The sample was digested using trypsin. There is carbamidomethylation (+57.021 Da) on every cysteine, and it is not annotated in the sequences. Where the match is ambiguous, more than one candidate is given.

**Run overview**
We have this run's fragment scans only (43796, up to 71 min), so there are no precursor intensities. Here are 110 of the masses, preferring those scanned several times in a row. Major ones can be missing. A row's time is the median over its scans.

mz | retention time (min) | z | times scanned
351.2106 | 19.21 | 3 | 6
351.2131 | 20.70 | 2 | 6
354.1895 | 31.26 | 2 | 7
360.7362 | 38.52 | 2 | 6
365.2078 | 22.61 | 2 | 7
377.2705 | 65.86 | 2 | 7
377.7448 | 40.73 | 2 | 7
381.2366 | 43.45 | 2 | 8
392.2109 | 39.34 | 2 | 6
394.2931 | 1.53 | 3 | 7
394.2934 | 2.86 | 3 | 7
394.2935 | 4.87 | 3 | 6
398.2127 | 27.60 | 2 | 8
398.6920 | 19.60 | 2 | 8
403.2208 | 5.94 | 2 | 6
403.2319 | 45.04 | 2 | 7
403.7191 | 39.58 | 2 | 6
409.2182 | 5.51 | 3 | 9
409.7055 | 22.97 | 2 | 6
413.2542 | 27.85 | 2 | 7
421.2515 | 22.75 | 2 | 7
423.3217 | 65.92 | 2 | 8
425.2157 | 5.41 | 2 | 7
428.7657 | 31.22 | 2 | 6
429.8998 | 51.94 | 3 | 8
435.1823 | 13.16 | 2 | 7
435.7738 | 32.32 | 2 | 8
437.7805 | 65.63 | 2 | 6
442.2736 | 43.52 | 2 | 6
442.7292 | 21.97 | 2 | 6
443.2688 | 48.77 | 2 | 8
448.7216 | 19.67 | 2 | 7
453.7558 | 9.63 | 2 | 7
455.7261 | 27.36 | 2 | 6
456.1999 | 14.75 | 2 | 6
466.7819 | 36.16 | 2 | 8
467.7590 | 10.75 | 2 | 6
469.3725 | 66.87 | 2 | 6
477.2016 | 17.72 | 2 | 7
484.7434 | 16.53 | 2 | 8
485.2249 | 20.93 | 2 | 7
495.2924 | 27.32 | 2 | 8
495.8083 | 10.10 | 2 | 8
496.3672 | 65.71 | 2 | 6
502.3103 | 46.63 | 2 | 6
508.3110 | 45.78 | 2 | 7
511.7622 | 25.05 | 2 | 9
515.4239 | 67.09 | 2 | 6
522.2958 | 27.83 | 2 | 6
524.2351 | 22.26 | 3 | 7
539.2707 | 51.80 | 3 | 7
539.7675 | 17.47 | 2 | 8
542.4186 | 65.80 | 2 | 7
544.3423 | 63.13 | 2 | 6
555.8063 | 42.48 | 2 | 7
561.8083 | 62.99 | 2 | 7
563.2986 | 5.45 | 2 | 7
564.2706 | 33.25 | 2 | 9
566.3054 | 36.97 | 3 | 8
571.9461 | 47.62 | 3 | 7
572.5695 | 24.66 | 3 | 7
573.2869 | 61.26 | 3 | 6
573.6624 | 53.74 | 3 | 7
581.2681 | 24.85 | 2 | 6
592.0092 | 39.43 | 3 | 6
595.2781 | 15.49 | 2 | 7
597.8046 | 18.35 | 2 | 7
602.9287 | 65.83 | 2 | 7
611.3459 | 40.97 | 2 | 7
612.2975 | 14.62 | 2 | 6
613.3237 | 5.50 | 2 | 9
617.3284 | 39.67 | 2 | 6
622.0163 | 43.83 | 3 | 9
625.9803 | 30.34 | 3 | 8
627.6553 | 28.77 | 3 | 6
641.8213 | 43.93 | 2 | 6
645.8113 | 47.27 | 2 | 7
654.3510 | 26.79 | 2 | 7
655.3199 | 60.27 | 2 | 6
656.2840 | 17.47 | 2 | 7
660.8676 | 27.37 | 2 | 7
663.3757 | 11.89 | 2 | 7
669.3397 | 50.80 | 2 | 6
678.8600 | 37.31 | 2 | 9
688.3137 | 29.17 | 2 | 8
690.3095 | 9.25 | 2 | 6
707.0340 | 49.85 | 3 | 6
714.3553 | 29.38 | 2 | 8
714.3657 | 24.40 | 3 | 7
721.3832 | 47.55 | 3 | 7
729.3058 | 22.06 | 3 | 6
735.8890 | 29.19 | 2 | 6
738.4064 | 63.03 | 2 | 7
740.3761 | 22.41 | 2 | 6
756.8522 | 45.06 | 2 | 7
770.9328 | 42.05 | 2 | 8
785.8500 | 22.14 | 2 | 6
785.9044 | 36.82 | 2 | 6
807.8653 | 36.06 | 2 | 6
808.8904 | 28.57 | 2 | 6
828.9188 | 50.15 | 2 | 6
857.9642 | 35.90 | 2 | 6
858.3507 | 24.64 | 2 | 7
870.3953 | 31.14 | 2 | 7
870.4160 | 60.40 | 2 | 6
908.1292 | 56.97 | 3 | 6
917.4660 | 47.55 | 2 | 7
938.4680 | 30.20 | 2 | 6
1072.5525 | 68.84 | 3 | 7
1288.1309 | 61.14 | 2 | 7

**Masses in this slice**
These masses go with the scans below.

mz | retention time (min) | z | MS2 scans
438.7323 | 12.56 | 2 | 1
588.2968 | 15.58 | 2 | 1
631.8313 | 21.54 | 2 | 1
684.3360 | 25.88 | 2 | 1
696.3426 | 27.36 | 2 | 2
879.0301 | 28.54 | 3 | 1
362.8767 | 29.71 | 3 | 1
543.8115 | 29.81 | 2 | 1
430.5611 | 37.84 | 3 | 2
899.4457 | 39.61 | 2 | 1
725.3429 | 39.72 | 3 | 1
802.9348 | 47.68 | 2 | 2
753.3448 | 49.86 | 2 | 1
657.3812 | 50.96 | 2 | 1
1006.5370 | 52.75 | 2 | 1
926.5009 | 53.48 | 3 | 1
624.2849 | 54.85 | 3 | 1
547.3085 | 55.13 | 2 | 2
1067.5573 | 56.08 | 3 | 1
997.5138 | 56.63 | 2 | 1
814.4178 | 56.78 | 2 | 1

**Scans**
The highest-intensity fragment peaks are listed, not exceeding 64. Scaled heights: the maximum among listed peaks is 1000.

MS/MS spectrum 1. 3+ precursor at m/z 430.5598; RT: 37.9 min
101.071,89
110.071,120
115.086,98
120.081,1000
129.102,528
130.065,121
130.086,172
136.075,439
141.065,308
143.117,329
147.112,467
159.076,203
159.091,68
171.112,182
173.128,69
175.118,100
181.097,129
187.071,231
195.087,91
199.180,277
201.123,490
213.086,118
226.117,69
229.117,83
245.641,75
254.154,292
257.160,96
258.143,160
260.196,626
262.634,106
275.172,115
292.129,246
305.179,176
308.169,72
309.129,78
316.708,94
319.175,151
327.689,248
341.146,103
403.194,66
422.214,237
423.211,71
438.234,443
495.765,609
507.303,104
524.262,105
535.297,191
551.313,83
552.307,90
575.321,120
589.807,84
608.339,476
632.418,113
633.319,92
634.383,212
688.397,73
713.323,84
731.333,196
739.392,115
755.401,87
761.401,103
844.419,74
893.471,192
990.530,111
Top hit: ADLPDQFKDLK [0.90]
Marked peaks: Imm-Q (101.071), Imm-F (120.081), y1-H2O (129.102), y1-NH3 (130.086), y1 (147.112), a2 (159.076), b2 (187.071), y2 (260.196), internal PDQ (341.146), y7-H2O^2 (438.234), y8^2 (495.765), y9^2 (552.307), internal PDQFKD (731.333), y7 (893.471), y8 (990.530)

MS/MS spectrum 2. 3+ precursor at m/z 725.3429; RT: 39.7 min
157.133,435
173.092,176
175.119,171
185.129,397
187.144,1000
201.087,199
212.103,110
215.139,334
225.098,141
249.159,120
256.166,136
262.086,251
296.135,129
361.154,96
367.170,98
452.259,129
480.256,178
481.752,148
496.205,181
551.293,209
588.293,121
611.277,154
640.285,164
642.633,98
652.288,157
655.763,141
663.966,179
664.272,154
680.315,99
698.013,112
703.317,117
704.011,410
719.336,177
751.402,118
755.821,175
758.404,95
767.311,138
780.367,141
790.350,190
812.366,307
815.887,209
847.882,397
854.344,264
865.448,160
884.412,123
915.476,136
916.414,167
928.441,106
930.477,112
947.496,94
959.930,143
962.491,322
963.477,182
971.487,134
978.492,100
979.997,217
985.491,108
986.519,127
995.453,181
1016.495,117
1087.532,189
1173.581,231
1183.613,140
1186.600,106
Top hit: ALASHALSIFGDHSDVM[Oxidation]ACR [0.99]
Marked peaks: a2 (157.133), y1 (175.119), b2 (185.129), b3 (256.166), internal ASH (296.135), internal ASHA (367.170), a5 (452.259), b5 (480.256), y8^2 (496.205), b6 (551.293), y5-CH4SO (588.293), y17^3 (640.285), y5 (652.288), y11^2 (655.763), y18^3 (663.966), y6-CH4SO (703.317), p-CH4SO^3 (704.011), p-H2O^3 (719.336), b8 (751.402), y13^2 (755.821), y6 (767.311), y14-CH4SO^2 (780.367), y7-CH4SO (790.350), y14^2 (812.366), y15-CH4SO^2 (815.887), y15^2 (847.882), y7 (854.344), y16-CH4SO^2 (884.412), y16^2 (916.414), y17^2 (959.930), y18^2 (995.453), b12 (1183.613)

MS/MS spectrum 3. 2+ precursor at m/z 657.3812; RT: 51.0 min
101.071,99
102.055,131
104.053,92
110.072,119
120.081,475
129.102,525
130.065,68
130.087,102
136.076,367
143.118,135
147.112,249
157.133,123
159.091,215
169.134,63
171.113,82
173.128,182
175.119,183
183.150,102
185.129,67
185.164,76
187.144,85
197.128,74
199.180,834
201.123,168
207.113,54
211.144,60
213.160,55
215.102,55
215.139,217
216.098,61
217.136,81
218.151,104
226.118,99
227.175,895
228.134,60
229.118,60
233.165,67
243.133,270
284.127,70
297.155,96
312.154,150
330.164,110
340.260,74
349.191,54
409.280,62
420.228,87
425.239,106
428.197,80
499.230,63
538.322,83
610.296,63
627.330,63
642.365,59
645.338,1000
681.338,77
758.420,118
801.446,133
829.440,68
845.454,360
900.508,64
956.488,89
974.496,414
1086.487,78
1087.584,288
Top hit: LLIESIPQAMAK [0.99]
Marked peaks: Imm-Q (101.071), Imm-E (102.055), Imm-M (104.053), y1-H2O (129.102), y1-NH3 (130.087), y1 (147.112), internal IP-CO (183.150), a2 (199.180), y2-NH3 (201.123), internal IP (211.144), internal IE-CO (215.139), y2 (218.151), internal PQ (226.118), b2 (227.175), internal IE (243.133), internal PQA (297.155), internal IES-H2O (312.154), internal IES (330.164), b3 (340.260), y3 (349.191), y4 (420.228), internal PQAM (428.197), internal PQAMA (499.230), b5-H2O (538.322), y6 (645.338), y7 (758.420), y8 (845.454), y9-H2O (956.488), y9 (974.496), y10 (1087.584)

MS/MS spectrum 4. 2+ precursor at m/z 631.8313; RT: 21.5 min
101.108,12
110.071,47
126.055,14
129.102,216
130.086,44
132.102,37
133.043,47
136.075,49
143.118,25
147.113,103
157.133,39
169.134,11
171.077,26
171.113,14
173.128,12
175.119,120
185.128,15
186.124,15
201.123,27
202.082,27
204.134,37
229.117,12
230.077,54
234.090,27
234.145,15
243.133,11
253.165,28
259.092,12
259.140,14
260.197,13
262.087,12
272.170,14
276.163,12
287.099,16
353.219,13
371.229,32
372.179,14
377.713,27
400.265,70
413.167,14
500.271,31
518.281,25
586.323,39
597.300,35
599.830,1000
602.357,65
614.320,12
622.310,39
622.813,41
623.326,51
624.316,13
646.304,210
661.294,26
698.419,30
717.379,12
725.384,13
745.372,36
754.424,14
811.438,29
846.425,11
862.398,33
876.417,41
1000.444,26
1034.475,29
Top hit: LRM[Oxidation]EDALAATR [0.90]
Marked peaks: y1 (175.119), b2-NH3 (253.165), y2-NH3 (259.140), y2 (276.163), p-CH4SO^2 (599.830), y6 (602.357), p-H2O^2 (622.813), p-NH3^2 (623.326), b5 (661.294), y7 (717.379), y8 (846.425)

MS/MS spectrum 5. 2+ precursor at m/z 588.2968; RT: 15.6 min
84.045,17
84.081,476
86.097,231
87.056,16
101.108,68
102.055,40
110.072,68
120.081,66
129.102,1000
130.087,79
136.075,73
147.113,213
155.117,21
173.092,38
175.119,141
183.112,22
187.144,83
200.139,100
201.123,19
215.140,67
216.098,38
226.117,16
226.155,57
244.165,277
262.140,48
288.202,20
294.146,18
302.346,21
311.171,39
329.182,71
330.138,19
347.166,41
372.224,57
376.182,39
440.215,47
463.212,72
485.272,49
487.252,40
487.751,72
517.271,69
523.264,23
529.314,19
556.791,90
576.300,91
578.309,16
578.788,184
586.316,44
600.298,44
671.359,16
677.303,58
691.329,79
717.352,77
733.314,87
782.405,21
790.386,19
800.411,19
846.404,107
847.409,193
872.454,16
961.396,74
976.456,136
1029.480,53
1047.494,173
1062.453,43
Top hit: KAEGVDLSNDK [0.99]
Marked peaks: Imm-E-H2O (84.045), Imm-K-NH3 (84.081), Imm-L/I (86.097), Imm-N (87.056), a1 (101.108), Imm-E (102.055), y1-H2O (129.102), y1-NH3 (130.087), y1 (147.113), b2-NH3 (183.112), b2 (200.139), y2 (262.140), b3-H2O (311.171), b3 (329.182), y3 (376.182), y4 (463.212), b5 (485.272), y5 (576.300), b6 (600.298), y6 (691.329), b8-H2O (782.405), y7 (790.386), b8 (800.411), y8 (847.409), y9 (976.456), b10 (1029.480), y10 (1047.494)

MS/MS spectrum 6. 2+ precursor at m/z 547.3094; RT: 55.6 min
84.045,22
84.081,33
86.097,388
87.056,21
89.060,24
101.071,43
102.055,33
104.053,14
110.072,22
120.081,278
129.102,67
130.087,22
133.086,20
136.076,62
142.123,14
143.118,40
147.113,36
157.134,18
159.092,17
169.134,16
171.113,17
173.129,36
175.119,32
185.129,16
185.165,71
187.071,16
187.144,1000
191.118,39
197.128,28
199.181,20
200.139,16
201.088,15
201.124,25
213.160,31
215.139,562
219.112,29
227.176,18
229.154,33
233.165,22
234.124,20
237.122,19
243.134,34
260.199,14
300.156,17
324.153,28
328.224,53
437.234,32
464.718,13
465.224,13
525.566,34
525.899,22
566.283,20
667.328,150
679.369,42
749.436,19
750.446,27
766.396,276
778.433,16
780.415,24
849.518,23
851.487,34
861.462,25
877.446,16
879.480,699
Top hit: no reliable match

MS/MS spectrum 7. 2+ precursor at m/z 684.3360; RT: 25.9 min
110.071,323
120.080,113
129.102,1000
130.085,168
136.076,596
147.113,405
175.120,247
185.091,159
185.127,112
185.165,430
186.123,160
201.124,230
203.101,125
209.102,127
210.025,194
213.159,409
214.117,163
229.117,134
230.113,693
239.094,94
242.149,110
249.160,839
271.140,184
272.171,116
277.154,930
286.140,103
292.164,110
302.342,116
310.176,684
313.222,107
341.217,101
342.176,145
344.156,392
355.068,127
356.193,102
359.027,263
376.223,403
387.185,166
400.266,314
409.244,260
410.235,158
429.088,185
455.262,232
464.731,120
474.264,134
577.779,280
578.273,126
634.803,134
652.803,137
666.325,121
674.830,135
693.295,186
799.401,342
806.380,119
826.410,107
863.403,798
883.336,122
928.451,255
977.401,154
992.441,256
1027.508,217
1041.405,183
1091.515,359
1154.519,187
Top hit: YIVEGANM[Oxidation]PTTR [0.99]
Marked peaks: Imm-Y (136.076), y1 (175.120), a2 (249.160), b2 (277.154), internal VEG (286.140), b3 (376.223), y4 (474.264), y8-CH4SO (799.401), y7 (806.380), y8 (863.403), y9-CH4SO (928.451), y9 (992.441), y10-CH4SO (1027.508), y10 (1091.515)

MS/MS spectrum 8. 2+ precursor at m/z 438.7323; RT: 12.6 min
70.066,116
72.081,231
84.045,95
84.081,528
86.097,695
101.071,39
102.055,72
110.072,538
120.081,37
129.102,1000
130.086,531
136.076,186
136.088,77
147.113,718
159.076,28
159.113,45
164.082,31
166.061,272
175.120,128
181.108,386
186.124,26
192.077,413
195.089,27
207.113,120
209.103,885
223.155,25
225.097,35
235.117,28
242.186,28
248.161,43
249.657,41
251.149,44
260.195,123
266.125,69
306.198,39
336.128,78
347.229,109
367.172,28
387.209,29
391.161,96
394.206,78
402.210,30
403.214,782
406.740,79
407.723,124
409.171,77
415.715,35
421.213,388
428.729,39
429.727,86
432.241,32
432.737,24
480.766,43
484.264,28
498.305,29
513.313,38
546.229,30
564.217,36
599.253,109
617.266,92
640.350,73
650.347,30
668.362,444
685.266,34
Top hit: AHGTYSIK [0.99]
Marked peaks: Imm-K-NH3 (84.081), Imm-L/I (86.097), Imm-H (110.072), y1-H2O (129.102), y1-NH3 (130.086), Imm-Y (136.076), y1 (147.113), internal GT (159.076), a2 (181.108), internal HG (195.089), b2 (209.103), y2-H2O (242.186), y2 (260.195), b3 (266.125), y3 (347.229), b4 (367.172), y7-H2O^2 (394.206), y7^2 (403.214), internal GTYS (409.171), p-H2O^2 (429.727), b6-H2O (599.253), b6 (617.266), y6-H2O (650.347), y6 (668.362)

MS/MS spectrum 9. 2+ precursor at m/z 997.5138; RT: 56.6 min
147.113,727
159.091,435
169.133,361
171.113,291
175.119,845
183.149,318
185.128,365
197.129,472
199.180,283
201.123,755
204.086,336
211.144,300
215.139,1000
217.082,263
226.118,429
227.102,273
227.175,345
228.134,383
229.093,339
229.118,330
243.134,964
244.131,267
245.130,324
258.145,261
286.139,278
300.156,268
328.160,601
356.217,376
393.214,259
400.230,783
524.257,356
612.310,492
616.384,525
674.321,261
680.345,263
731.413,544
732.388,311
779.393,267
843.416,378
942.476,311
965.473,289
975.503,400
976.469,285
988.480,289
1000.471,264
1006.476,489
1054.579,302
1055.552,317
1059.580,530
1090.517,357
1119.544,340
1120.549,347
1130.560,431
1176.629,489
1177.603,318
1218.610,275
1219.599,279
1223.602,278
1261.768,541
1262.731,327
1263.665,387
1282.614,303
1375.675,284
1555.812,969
Top hit: EILLNQYLYYGVMM[Oxidation]VK with an M+1 precursor [0.90]; or EILLNQYLYYGVM[Oxidation]MVK with an M+1 precursor [0.05]
Positional isomers that this scan does not fully resolve.
Marked peaks (best match): y1 (147.113), a2 (215.139), b2 (243.134), b3 (356.217), y3 (393.214), y4 (524.257), y6 (680.345), y7 (843.416), y8-CH4SO (942.476), p-NH3^2 (988.480), y8 (1006.476), y9-CH4SO (1055.552), y9 (1119.544), y9 iso1 (1120.549), y10 (1282.614)

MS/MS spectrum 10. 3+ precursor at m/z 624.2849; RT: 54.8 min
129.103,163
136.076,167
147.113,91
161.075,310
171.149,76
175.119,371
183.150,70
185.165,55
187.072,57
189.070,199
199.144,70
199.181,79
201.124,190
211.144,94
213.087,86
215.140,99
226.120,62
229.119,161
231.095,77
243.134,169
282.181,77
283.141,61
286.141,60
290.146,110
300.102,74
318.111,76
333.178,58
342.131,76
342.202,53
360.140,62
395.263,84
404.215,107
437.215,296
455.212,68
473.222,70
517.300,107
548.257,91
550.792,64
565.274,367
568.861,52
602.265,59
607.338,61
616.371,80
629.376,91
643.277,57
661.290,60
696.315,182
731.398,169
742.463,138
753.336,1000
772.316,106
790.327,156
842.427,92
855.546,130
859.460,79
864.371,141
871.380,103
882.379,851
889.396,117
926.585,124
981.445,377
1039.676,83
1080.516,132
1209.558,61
Top hit: GMETELEVVEGMQFDR with an M+1 precursor [0.99]
Marked peaks: a2 (161.075), internal VV-CO (171.149), y1 (175.119), internal EG (187.072), b2 (189.070), internal VV (199.144), internal EV-CO (201.124), internal EL-CO (215.140), internal EV (229.119), internal EL (243.134), y4^2 (283.141), internal VEG (286.141), y2 (290.146), b3-H2O (300.102), b3 (318.111), internal ETE-H2O (342.131), internal LEV (342.202), internal ETE (360.140), y3 (437.215), internal ETEL (473.222), y4 (565.274), b6-H2O (643.277), b6 (661.290), y5 (696.315), y6 (753.336), b7-H2O (772.316), b7 (790.327), y7-H2O (864.371), b8-H2O (871.380), y7 (882.379), b8 (889.396), y8 (981.445), y9 (1080.516), y10 (1209.558)

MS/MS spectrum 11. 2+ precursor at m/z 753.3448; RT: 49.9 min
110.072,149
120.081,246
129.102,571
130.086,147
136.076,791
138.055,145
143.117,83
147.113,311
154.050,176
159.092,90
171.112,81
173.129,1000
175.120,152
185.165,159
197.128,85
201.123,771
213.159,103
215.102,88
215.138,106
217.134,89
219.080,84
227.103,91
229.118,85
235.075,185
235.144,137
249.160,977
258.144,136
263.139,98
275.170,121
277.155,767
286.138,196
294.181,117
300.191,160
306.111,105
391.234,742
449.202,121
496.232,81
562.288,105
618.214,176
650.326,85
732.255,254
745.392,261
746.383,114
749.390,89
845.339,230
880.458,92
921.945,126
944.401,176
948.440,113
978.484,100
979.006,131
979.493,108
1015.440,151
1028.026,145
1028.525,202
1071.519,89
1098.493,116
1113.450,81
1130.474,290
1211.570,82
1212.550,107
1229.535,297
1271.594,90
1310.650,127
Top hit: IYVDAVINHMCGN [0.99]
Marked peaks: Imm-H (110.072), Imm-Y (136.076), a2 (249.160), b2 (277.155), internal VDA (286.138), internal YVDA (449.202), internal INHM (496.232), b5 (562.288), y5 (618.214), y6 (732.255), y7 (845.339), y8 (944.401), y9 (1015.440), y10-NH3 (1113.450), y10 (1130.474), y11 (1229.535)

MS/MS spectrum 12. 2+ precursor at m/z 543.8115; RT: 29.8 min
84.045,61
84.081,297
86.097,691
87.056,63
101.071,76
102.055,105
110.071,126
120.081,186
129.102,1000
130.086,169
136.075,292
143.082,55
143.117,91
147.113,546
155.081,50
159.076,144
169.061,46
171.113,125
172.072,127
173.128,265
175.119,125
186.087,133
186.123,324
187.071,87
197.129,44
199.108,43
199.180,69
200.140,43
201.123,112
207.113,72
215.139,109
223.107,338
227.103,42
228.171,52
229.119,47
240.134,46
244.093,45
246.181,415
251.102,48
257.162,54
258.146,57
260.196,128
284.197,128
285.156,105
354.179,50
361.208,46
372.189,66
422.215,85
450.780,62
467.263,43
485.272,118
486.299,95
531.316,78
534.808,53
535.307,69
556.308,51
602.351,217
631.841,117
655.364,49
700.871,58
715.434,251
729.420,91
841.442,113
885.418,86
Top hit: DAGKIAGLDVK [0.99]
Marked peaks: Imm-K-NH3 (84.081), Imm-L/I (86.097), y1-H2O (129.102), y1-NH3 (130.086), y1 (147.113), a2 (159.076), b2-H2O (169.061), b2 (187.071), y2-H2O (228.171), b3 (244.093), y2 (246.181), internal AGK (257.162), b4-H2O (354.179), y3 (361.208), b4 (372.189), y9^2 (450.780), b5-H2O (467.263), b5 (485.272), y10^2 (486.299), y5 (531.316), p-H2O^2 (534.808), p-H2O^2 iso1 (535.307), b6 (556.308), y6 (602.351), y7 (715.434), b9 (841.442)

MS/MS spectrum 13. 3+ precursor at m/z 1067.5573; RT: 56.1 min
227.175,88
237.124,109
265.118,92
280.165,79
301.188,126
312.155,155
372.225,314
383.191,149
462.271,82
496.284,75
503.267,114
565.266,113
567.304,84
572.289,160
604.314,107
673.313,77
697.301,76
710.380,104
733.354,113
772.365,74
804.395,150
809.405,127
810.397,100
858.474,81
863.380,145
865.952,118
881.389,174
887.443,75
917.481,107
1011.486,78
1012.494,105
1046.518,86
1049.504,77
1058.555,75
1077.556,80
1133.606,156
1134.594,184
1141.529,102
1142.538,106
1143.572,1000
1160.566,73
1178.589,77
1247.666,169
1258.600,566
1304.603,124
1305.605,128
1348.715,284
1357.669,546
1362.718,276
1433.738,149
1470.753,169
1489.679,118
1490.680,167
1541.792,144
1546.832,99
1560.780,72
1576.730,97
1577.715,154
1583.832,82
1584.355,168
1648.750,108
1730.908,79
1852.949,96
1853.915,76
Top hit: GIKYPIADFEITPDVAIVDPELAETMPQK [0.99]
Marked peaks: b5^2 (280.165), internal PDV (312.155), y3 (372.225), internal PDVA (383.191), b4 (462.271), y4 (503.267), y10^2 (572.289), y5 (604.314), y6 (733.354), y7 (804.395), b8 (858.474), b16^2 (865.952), y8 (917.481), y9 (1046.518), b10 (1134.594), y10 (1143.572), b11 (1247.666), y11 (1258.600), b12 (1348.715), y12 (1357.669), y13 (1470.753), y14 (1541.792), b14 (1560.780), b16 (1730.908), y17 (1852.949)

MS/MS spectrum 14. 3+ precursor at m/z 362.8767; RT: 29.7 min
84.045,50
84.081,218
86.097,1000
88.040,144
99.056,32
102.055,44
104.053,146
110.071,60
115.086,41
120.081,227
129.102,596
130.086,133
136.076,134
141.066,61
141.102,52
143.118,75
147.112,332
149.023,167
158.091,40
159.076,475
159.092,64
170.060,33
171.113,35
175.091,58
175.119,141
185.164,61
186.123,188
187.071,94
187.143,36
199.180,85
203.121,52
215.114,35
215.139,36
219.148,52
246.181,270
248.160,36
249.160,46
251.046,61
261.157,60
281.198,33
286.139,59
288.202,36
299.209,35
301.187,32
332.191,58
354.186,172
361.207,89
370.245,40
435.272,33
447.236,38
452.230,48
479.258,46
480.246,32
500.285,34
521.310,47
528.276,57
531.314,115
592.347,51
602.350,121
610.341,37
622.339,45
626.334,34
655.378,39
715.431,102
The same neutral mass as scan 12, in a different charge state and at about the same time. Shared peaks include scan 12's b2, y1, y2, y3, y5, y6 and y7.
Top hit: DAGKIAGLDVK [0.99]
Marked peaks: Imm-K-NH3 (84.081), Imm-L/I (86.097), a1 (88.040), y1-H2O (129.102), y1-NH3 (130.086), internal GL-CO (143.118), y1 (147.112), a2 (159.076), internal GL (171.113), internal GK (186.123), b2 (187.071), y2 (246.181), internal GLD (286.139), internal GKI (299.209), y3 (361.207), internal AGKI (370.245), y5 (531.314), y6 (602.350), y7 (715.431)

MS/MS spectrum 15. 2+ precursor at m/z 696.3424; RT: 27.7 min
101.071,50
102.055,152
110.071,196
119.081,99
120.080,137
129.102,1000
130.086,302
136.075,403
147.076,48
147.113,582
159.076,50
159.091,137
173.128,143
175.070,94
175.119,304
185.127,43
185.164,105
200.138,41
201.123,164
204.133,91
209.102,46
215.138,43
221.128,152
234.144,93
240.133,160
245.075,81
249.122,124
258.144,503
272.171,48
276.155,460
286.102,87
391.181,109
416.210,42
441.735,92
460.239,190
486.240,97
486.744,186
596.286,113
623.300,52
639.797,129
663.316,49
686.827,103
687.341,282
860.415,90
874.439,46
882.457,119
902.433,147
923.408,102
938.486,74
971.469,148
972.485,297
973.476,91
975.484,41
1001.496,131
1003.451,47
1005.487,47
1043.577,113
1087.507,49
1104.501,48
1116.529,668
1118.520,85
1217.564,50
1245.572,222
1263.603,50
Top hit: LSWTREEVDEK [0.99]
Marked peaks: Imm-E (102.055), y1-H2O (129.102), y1-NH3 (130.086), y1 (147.113), Imm-W (159.091), a2 (173.128), b2 (201.123), internal DE (245.075), y2-H2O (258.144), y2 (276.155), y3 (391.181), y9^2 (596.286), y10^2 (639.797), p-H2O^2 (687.341), a7 (874.439), b7 (902.433), b8 (1001.496), y8 (1005.487), b9 (1116.529), b10 (1245.572)

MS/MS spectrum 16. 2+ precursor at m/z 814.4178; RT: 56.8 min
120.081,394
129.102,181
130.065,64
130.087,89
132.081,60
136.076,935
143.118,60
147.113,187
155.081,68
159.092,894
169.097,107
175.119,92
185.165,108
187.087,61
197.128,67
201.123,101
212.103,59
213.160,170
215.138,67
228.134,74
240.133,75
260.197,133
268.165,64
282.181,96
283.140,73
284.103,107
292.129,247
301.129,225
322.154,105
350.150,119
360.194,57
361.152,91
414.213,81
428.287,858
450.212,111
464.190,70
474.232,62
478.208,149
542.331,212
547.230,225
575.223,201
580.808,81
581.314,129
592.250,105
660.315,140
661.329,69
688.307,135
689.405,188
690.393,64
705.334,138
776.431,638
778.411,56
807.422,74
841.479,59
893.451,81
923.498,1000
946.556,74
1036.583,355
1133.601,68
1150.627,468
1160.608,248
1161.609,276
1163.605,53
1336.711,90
Top hit: AGYWNLFSFNPALK [0.99]
Marked peaks: Imm-F (120.081), y1-H2O (129.102), y1-NH3 (130.087), Imm-Y (136.076), y1 (147.113), Imm-W (159.092), internal PA (169.097), internal NP (212.103), internal NL (228.134), y2 (260.197), internal PAL (282.181), internal NPA (283.140), b3 (292.129), internal WN (301.129), internal YW-CO (322.154), internal YW (350.150), internal WNL (414.213), y4 (428.287), a4 (450.212), internal YWN (464.190), b4 (478.208), y5 (542.331), b5-NH3 (575.223), b5 (592.250), b6-NH3 (688.307), b6 (705.334), y7 (776.431), y8 (923.498), y9 (1036.583), y10-NH3 (1133.601), y10 (1150.627), y11 (1336.711)

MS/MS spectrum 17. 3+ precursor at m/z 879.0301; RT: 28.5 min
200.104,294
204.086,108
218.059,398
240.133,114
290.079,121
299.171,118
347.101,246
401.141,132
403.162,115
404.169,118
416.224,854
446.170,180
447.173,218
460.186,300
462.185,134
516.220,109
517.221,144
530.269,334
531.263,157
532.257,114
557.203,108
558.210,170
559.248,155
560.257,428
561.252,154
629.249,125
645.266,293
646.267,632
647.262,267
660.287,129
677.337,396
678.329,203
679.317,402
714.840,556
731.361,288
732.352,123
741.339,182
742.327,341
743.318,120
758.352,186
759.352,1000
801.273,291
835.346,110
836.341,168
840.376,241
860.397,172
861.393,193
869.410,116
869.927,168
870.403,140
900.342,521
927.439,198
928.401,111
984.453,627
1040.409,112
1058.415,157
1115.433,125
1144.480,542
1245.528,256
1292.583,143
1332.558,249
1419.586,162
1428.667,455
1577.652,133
Top hit: NHM[Oxidation]CGNAVSAGTSSTCGSYFNPGSR [0.95]
Marked peaks: y4-NH3^2 (200.104), b7^2 (401.141), y4 (416.224), y5 (530.269), y6 (677.337), b7 (801.273), b8-CH4SO (836.341), b8 (900.342), y8 (927.439), y9 (984.453), b10-H2O (1040.409), b10 (1058.415), b11 (1115.433), y10 (1144.480), y11 (1245.528), y12 (1332.558), y13 (1419.586), y15 (1577.652)

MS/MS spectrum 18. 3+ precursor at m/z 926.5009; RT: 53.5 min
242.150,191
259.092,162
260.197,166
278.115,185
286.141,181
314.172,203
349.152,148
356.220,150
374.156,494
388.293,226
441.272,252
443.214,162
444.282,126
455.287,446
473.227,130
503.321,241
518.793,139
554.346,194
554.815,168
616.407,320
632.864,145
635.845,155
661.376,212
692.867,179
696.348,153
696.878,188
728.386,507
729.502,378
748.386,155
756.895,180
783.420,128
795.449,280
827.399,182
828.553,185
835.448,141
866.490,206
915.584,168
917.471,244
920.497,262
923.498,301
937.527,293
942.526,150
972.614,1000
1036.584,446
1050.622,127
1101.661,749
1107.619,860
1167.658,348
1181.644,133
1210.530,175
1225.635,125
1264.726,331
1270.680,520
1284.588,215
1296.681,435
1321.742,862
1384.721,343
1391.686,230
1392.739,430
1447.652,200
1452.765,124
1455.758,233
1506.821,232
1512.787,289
Top hit: ALEEPVRQIAYNAGYEGSVIIDKLK with an M+1 precursor [0.99]
Marked peaks: internal QI (242.150), internal EE (259.092), y2 (260.197), internal YN (278.115), b3 (314.172), internal AYN (349.152), y3 (388.293), internal VIID (441.272), b4 (443.214), y4 (503.321), b9^2 (518.793), y5 (616.407), y11^2 (632.864), b11^2 (635.845), y12^2 (661.376), b12^2 (692.867), b13^2 (728.386), b14-NH3^2 (748.386), b14^2 (756.895), b7 (795.449), y7 (828.553), y15^2 (835.448), y8 (915.584), p-NH3^3 (920.497), b8 (923.498), y9 (972.614), b9 (1036.584), y10 (1101.661), b10 (1107.619), y21^2 (1167.658), y11 (1264.726), b11 (1270.680), y23^2 (1296.681), y12 (1321.742), b12 (1384.721), b13 (1455.758), y14 (1506.821), b14 (1512.787)

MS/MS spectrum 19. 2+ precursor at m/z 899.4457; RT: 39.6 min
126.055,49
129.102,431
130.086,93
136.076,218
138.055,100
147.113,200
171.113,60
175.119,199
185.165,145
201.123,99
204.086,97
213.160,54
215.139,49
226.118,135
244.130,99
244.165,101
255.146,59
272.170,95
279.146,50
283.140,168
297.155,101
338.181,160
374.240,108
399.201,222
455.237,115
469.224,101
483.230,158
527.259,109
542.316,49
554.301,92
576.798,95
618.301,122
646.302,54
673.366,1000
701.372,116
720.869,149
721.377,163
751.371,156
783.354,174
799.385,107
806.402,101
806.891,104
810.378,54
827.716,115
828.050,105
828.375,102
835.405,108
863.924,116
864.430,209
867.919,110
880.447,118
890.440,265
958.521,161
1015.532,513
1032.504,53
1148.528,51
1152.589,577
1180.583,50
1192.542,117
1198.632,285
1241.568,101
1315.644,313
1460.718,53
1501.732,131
Top hit: APQWYHGGTVFGPQPR [0.99]
Marked peaks: Imm-Y (136.076), y1 (175.119), y2-NH3 (255.146), y2 (272.170), b3-H2O (279.146), internal GPQ (283.140), b3 (297.155), a4 (455.237), b4 (483.230), y5 (554.301), y11^2 (576.798), a5 (618.301), b5 (646.302), y6 (701.372), y13^2 (751.371), b6 (783.354), y14-H2O^2 (806.402), y14-NH3^2 (806.891), y15^2 (863.924), y15^2 iso1 (864.430), p-H2O^2 (890.440), y9 (958.521), y10 (1015.532), y11 (1152.589), y12 (1315.644), y13 (1501.732)

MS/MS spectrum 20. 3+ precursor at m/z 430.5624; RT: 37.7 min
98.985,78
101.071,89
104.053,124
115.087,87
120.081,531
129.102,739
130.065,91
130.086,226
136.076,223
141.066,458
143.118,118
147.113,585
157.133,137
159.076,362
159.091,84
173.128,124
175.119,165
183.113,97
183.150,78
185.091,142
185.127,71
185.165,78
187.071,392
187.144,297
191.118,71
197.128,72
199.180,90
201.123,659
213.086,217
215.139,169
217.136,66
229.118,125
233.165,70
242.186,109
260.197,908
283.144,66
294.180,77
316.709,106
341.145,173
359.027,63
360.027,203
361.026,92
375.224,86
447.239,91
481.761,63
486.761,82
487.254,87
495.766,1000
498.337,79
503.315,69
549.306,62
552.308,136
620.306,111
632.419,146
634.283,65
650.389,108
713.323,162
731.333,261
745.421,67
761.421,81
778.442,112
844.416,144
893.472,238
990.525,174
The same precursor as scan 1 and at about the same time. Shared peaks include that scan's b2, y1, y2, y7, y8, y8^2 and y9^2.
Top hit: ADLPDQFKDLK [0.99]
Marked peaks: Imm-Q (101.071), Imm-F (120.081), y1-H2O (129.102), y1-NH3 (130.086), y1 (147.113), a2 (159.076), internal PD-CO (185.091), b2 (187.071), internal DL-CO (201.123), internal PD (213.086), internal DL (229.118), y2-H2O (242.186), y2 (260.197), internal PDQ (341.145), y3 (375.224), y7^2 (447.239), y8-H2O^2 (486.761), y8-NH3^2 (487.254), y8^2 (495.766), y4 (503.315), y9^2 (552.308), y5 (650.389), internal PDQFKD (731.333), y6-NH3 (761.421), y6 (778.442), y7 (893.472), y8 (990.525)

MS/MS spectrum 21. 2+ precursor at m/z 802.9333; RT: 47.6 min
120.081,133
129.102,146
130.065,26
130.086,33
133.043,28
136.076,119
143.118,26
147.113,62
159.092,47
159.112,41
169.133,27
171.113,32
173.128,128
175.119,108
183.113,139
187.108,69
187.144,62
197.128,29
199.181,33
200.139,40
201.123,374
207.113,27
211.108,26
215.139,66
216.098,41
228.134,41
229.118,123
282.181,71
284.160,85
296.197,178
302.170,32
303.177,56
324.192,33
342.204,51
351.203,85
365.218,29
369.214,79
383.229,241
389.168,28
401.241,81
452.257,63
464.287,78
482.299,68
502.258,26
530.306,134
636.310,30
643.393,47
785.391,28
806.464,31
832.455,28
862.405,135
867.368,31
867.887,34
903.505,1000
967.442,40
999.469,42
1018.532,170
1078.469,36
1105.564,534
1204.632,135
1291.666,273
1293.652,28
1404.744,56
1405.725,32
Top hit: VTISVSDPYIQVQR [0.99]
Marked peaks: Imm-Y (136.076), internal SV-CO (159.112), a2 (173.128), y1 (175.119), b2-H2O (183.113), internal SV (187.108), internal TI-CO (187.144), internal TI-H2O (197.128), internal QV-CO (200.139), b2 (201.123), internal TI (215.139), internal QV (228.134), internal TIS-H2O (284.160), b3-H2O (296.197), internal TIS (302.170), y2 (303.177), b4-H2O (383.229), internal SVSD (389.168), b4 (401.241), y7^2 (452.257), b5-H2O (482.299), y4 (530.306), y5 (643.393), y7 (903.505), y8 (1018.532), y9 (1105.564), y10 (1204.632), y11 (1291.666), y12 (1404.744)

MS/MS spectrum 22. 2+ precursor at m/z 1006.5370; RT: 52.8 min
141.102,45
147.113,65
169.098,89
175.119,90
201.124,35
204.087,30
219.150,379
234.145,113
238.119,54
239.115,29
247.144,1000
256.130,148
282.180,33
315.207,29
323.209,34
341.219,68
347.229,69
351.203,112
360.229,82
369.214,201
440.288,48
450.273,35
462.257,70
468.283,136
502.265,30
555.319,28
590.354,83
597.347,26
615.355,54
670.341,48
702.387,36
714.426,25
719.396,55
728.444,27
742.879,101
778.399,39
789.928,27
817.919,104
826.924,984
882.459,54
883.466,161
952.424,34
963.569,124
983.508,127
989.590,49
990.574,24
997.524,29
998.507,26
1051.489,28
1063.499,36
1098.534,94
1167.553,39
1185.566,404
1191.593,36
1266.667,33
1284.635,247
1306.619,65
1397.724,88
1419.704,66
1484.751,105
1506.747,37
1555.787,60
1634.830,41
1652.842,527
Top hit: VFIPASLVSDTYEKDLSK [0.99]
Marked peaks: internal PA-CO (141.102), y1 (147.113), internal PA (169.098), internal SL (201.124), a2 (219.150), y2 (234.145), internal PAS-H2O (238.119), b2 (247.144), internal PAS (256.130), internal IPA (282.180), y3 (347.229), b3 (360.229), internal IPAS (369.214), y4 (462.257), internal PASLV (468.283), y5 (590.354), b6-H2O (597.347), b6 (615.355), y6 (719.396), y13^2 (742.879), y14^2 (778.399), y15-H2O^2 (817.919), y15^2 (826.924), y7 (882.459), y16^2 (883.466), y8 (983.508), p-H2O^2 (997.524), y9 (1098.534), y10-H2O (1167.553), y10 (1185.566), y11 (1284.635), y12 (1397.724), y13 (1484.751), y14 (1555.787), y15-H2O (1634.830), y15 (1652.842)

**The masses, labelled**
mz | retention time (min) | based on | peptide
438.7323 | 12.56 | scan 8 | AHGTYSIK
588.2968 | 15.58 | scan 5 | KAEGVDLSNDK
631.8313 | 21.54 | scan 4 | LRM[Oxidation]EDALAATR
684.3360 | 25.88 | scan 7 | YIVEGANM[Oxidation]PTTR
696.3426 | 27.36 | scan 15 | LSWTREEVDEK
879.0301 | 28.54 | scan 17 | NHM[Oxidation]CGNAVSAGTSSTCGSYFNPGSR
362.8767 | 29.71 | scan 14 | DAGKIAGLDVK
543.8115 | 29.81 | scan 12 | DAGKIAGLDVK
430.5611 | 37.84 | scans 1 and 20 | ADLPDQFKDLK
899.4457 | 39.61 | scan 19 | APQWYHGGTVFGPQPR
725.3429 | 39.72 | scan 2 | ALASHALSIFGDHSDVM[Oxidation]ACR
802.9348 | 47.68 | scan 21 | VTISVSDPYIQVQR
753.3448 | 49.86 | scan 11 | IYVDAVINHMCGN
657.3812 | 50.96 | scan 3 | LLIESIPQAMAK
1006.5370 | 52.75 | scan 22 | VFIPASLVSDTYEKDLSK
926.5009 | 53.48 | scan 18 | ALEEPVRQIAYNAGYEGSVIIDKLK with an M+1 precursor
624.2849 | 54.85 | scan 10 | GMETELEVVEGMQFDR with an M+1 precursor
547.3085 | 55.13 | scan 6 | unlabelled
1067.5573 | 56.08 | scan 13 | GIKYPIADFEITPDVAIVDPELAETMPQK
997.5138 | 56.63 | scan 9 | EILLNQYLYYGVMM[Oxidation]VK with an M+1 precursor (site uncertain)
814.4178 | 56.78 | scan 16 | AGYWNLFSFNPALK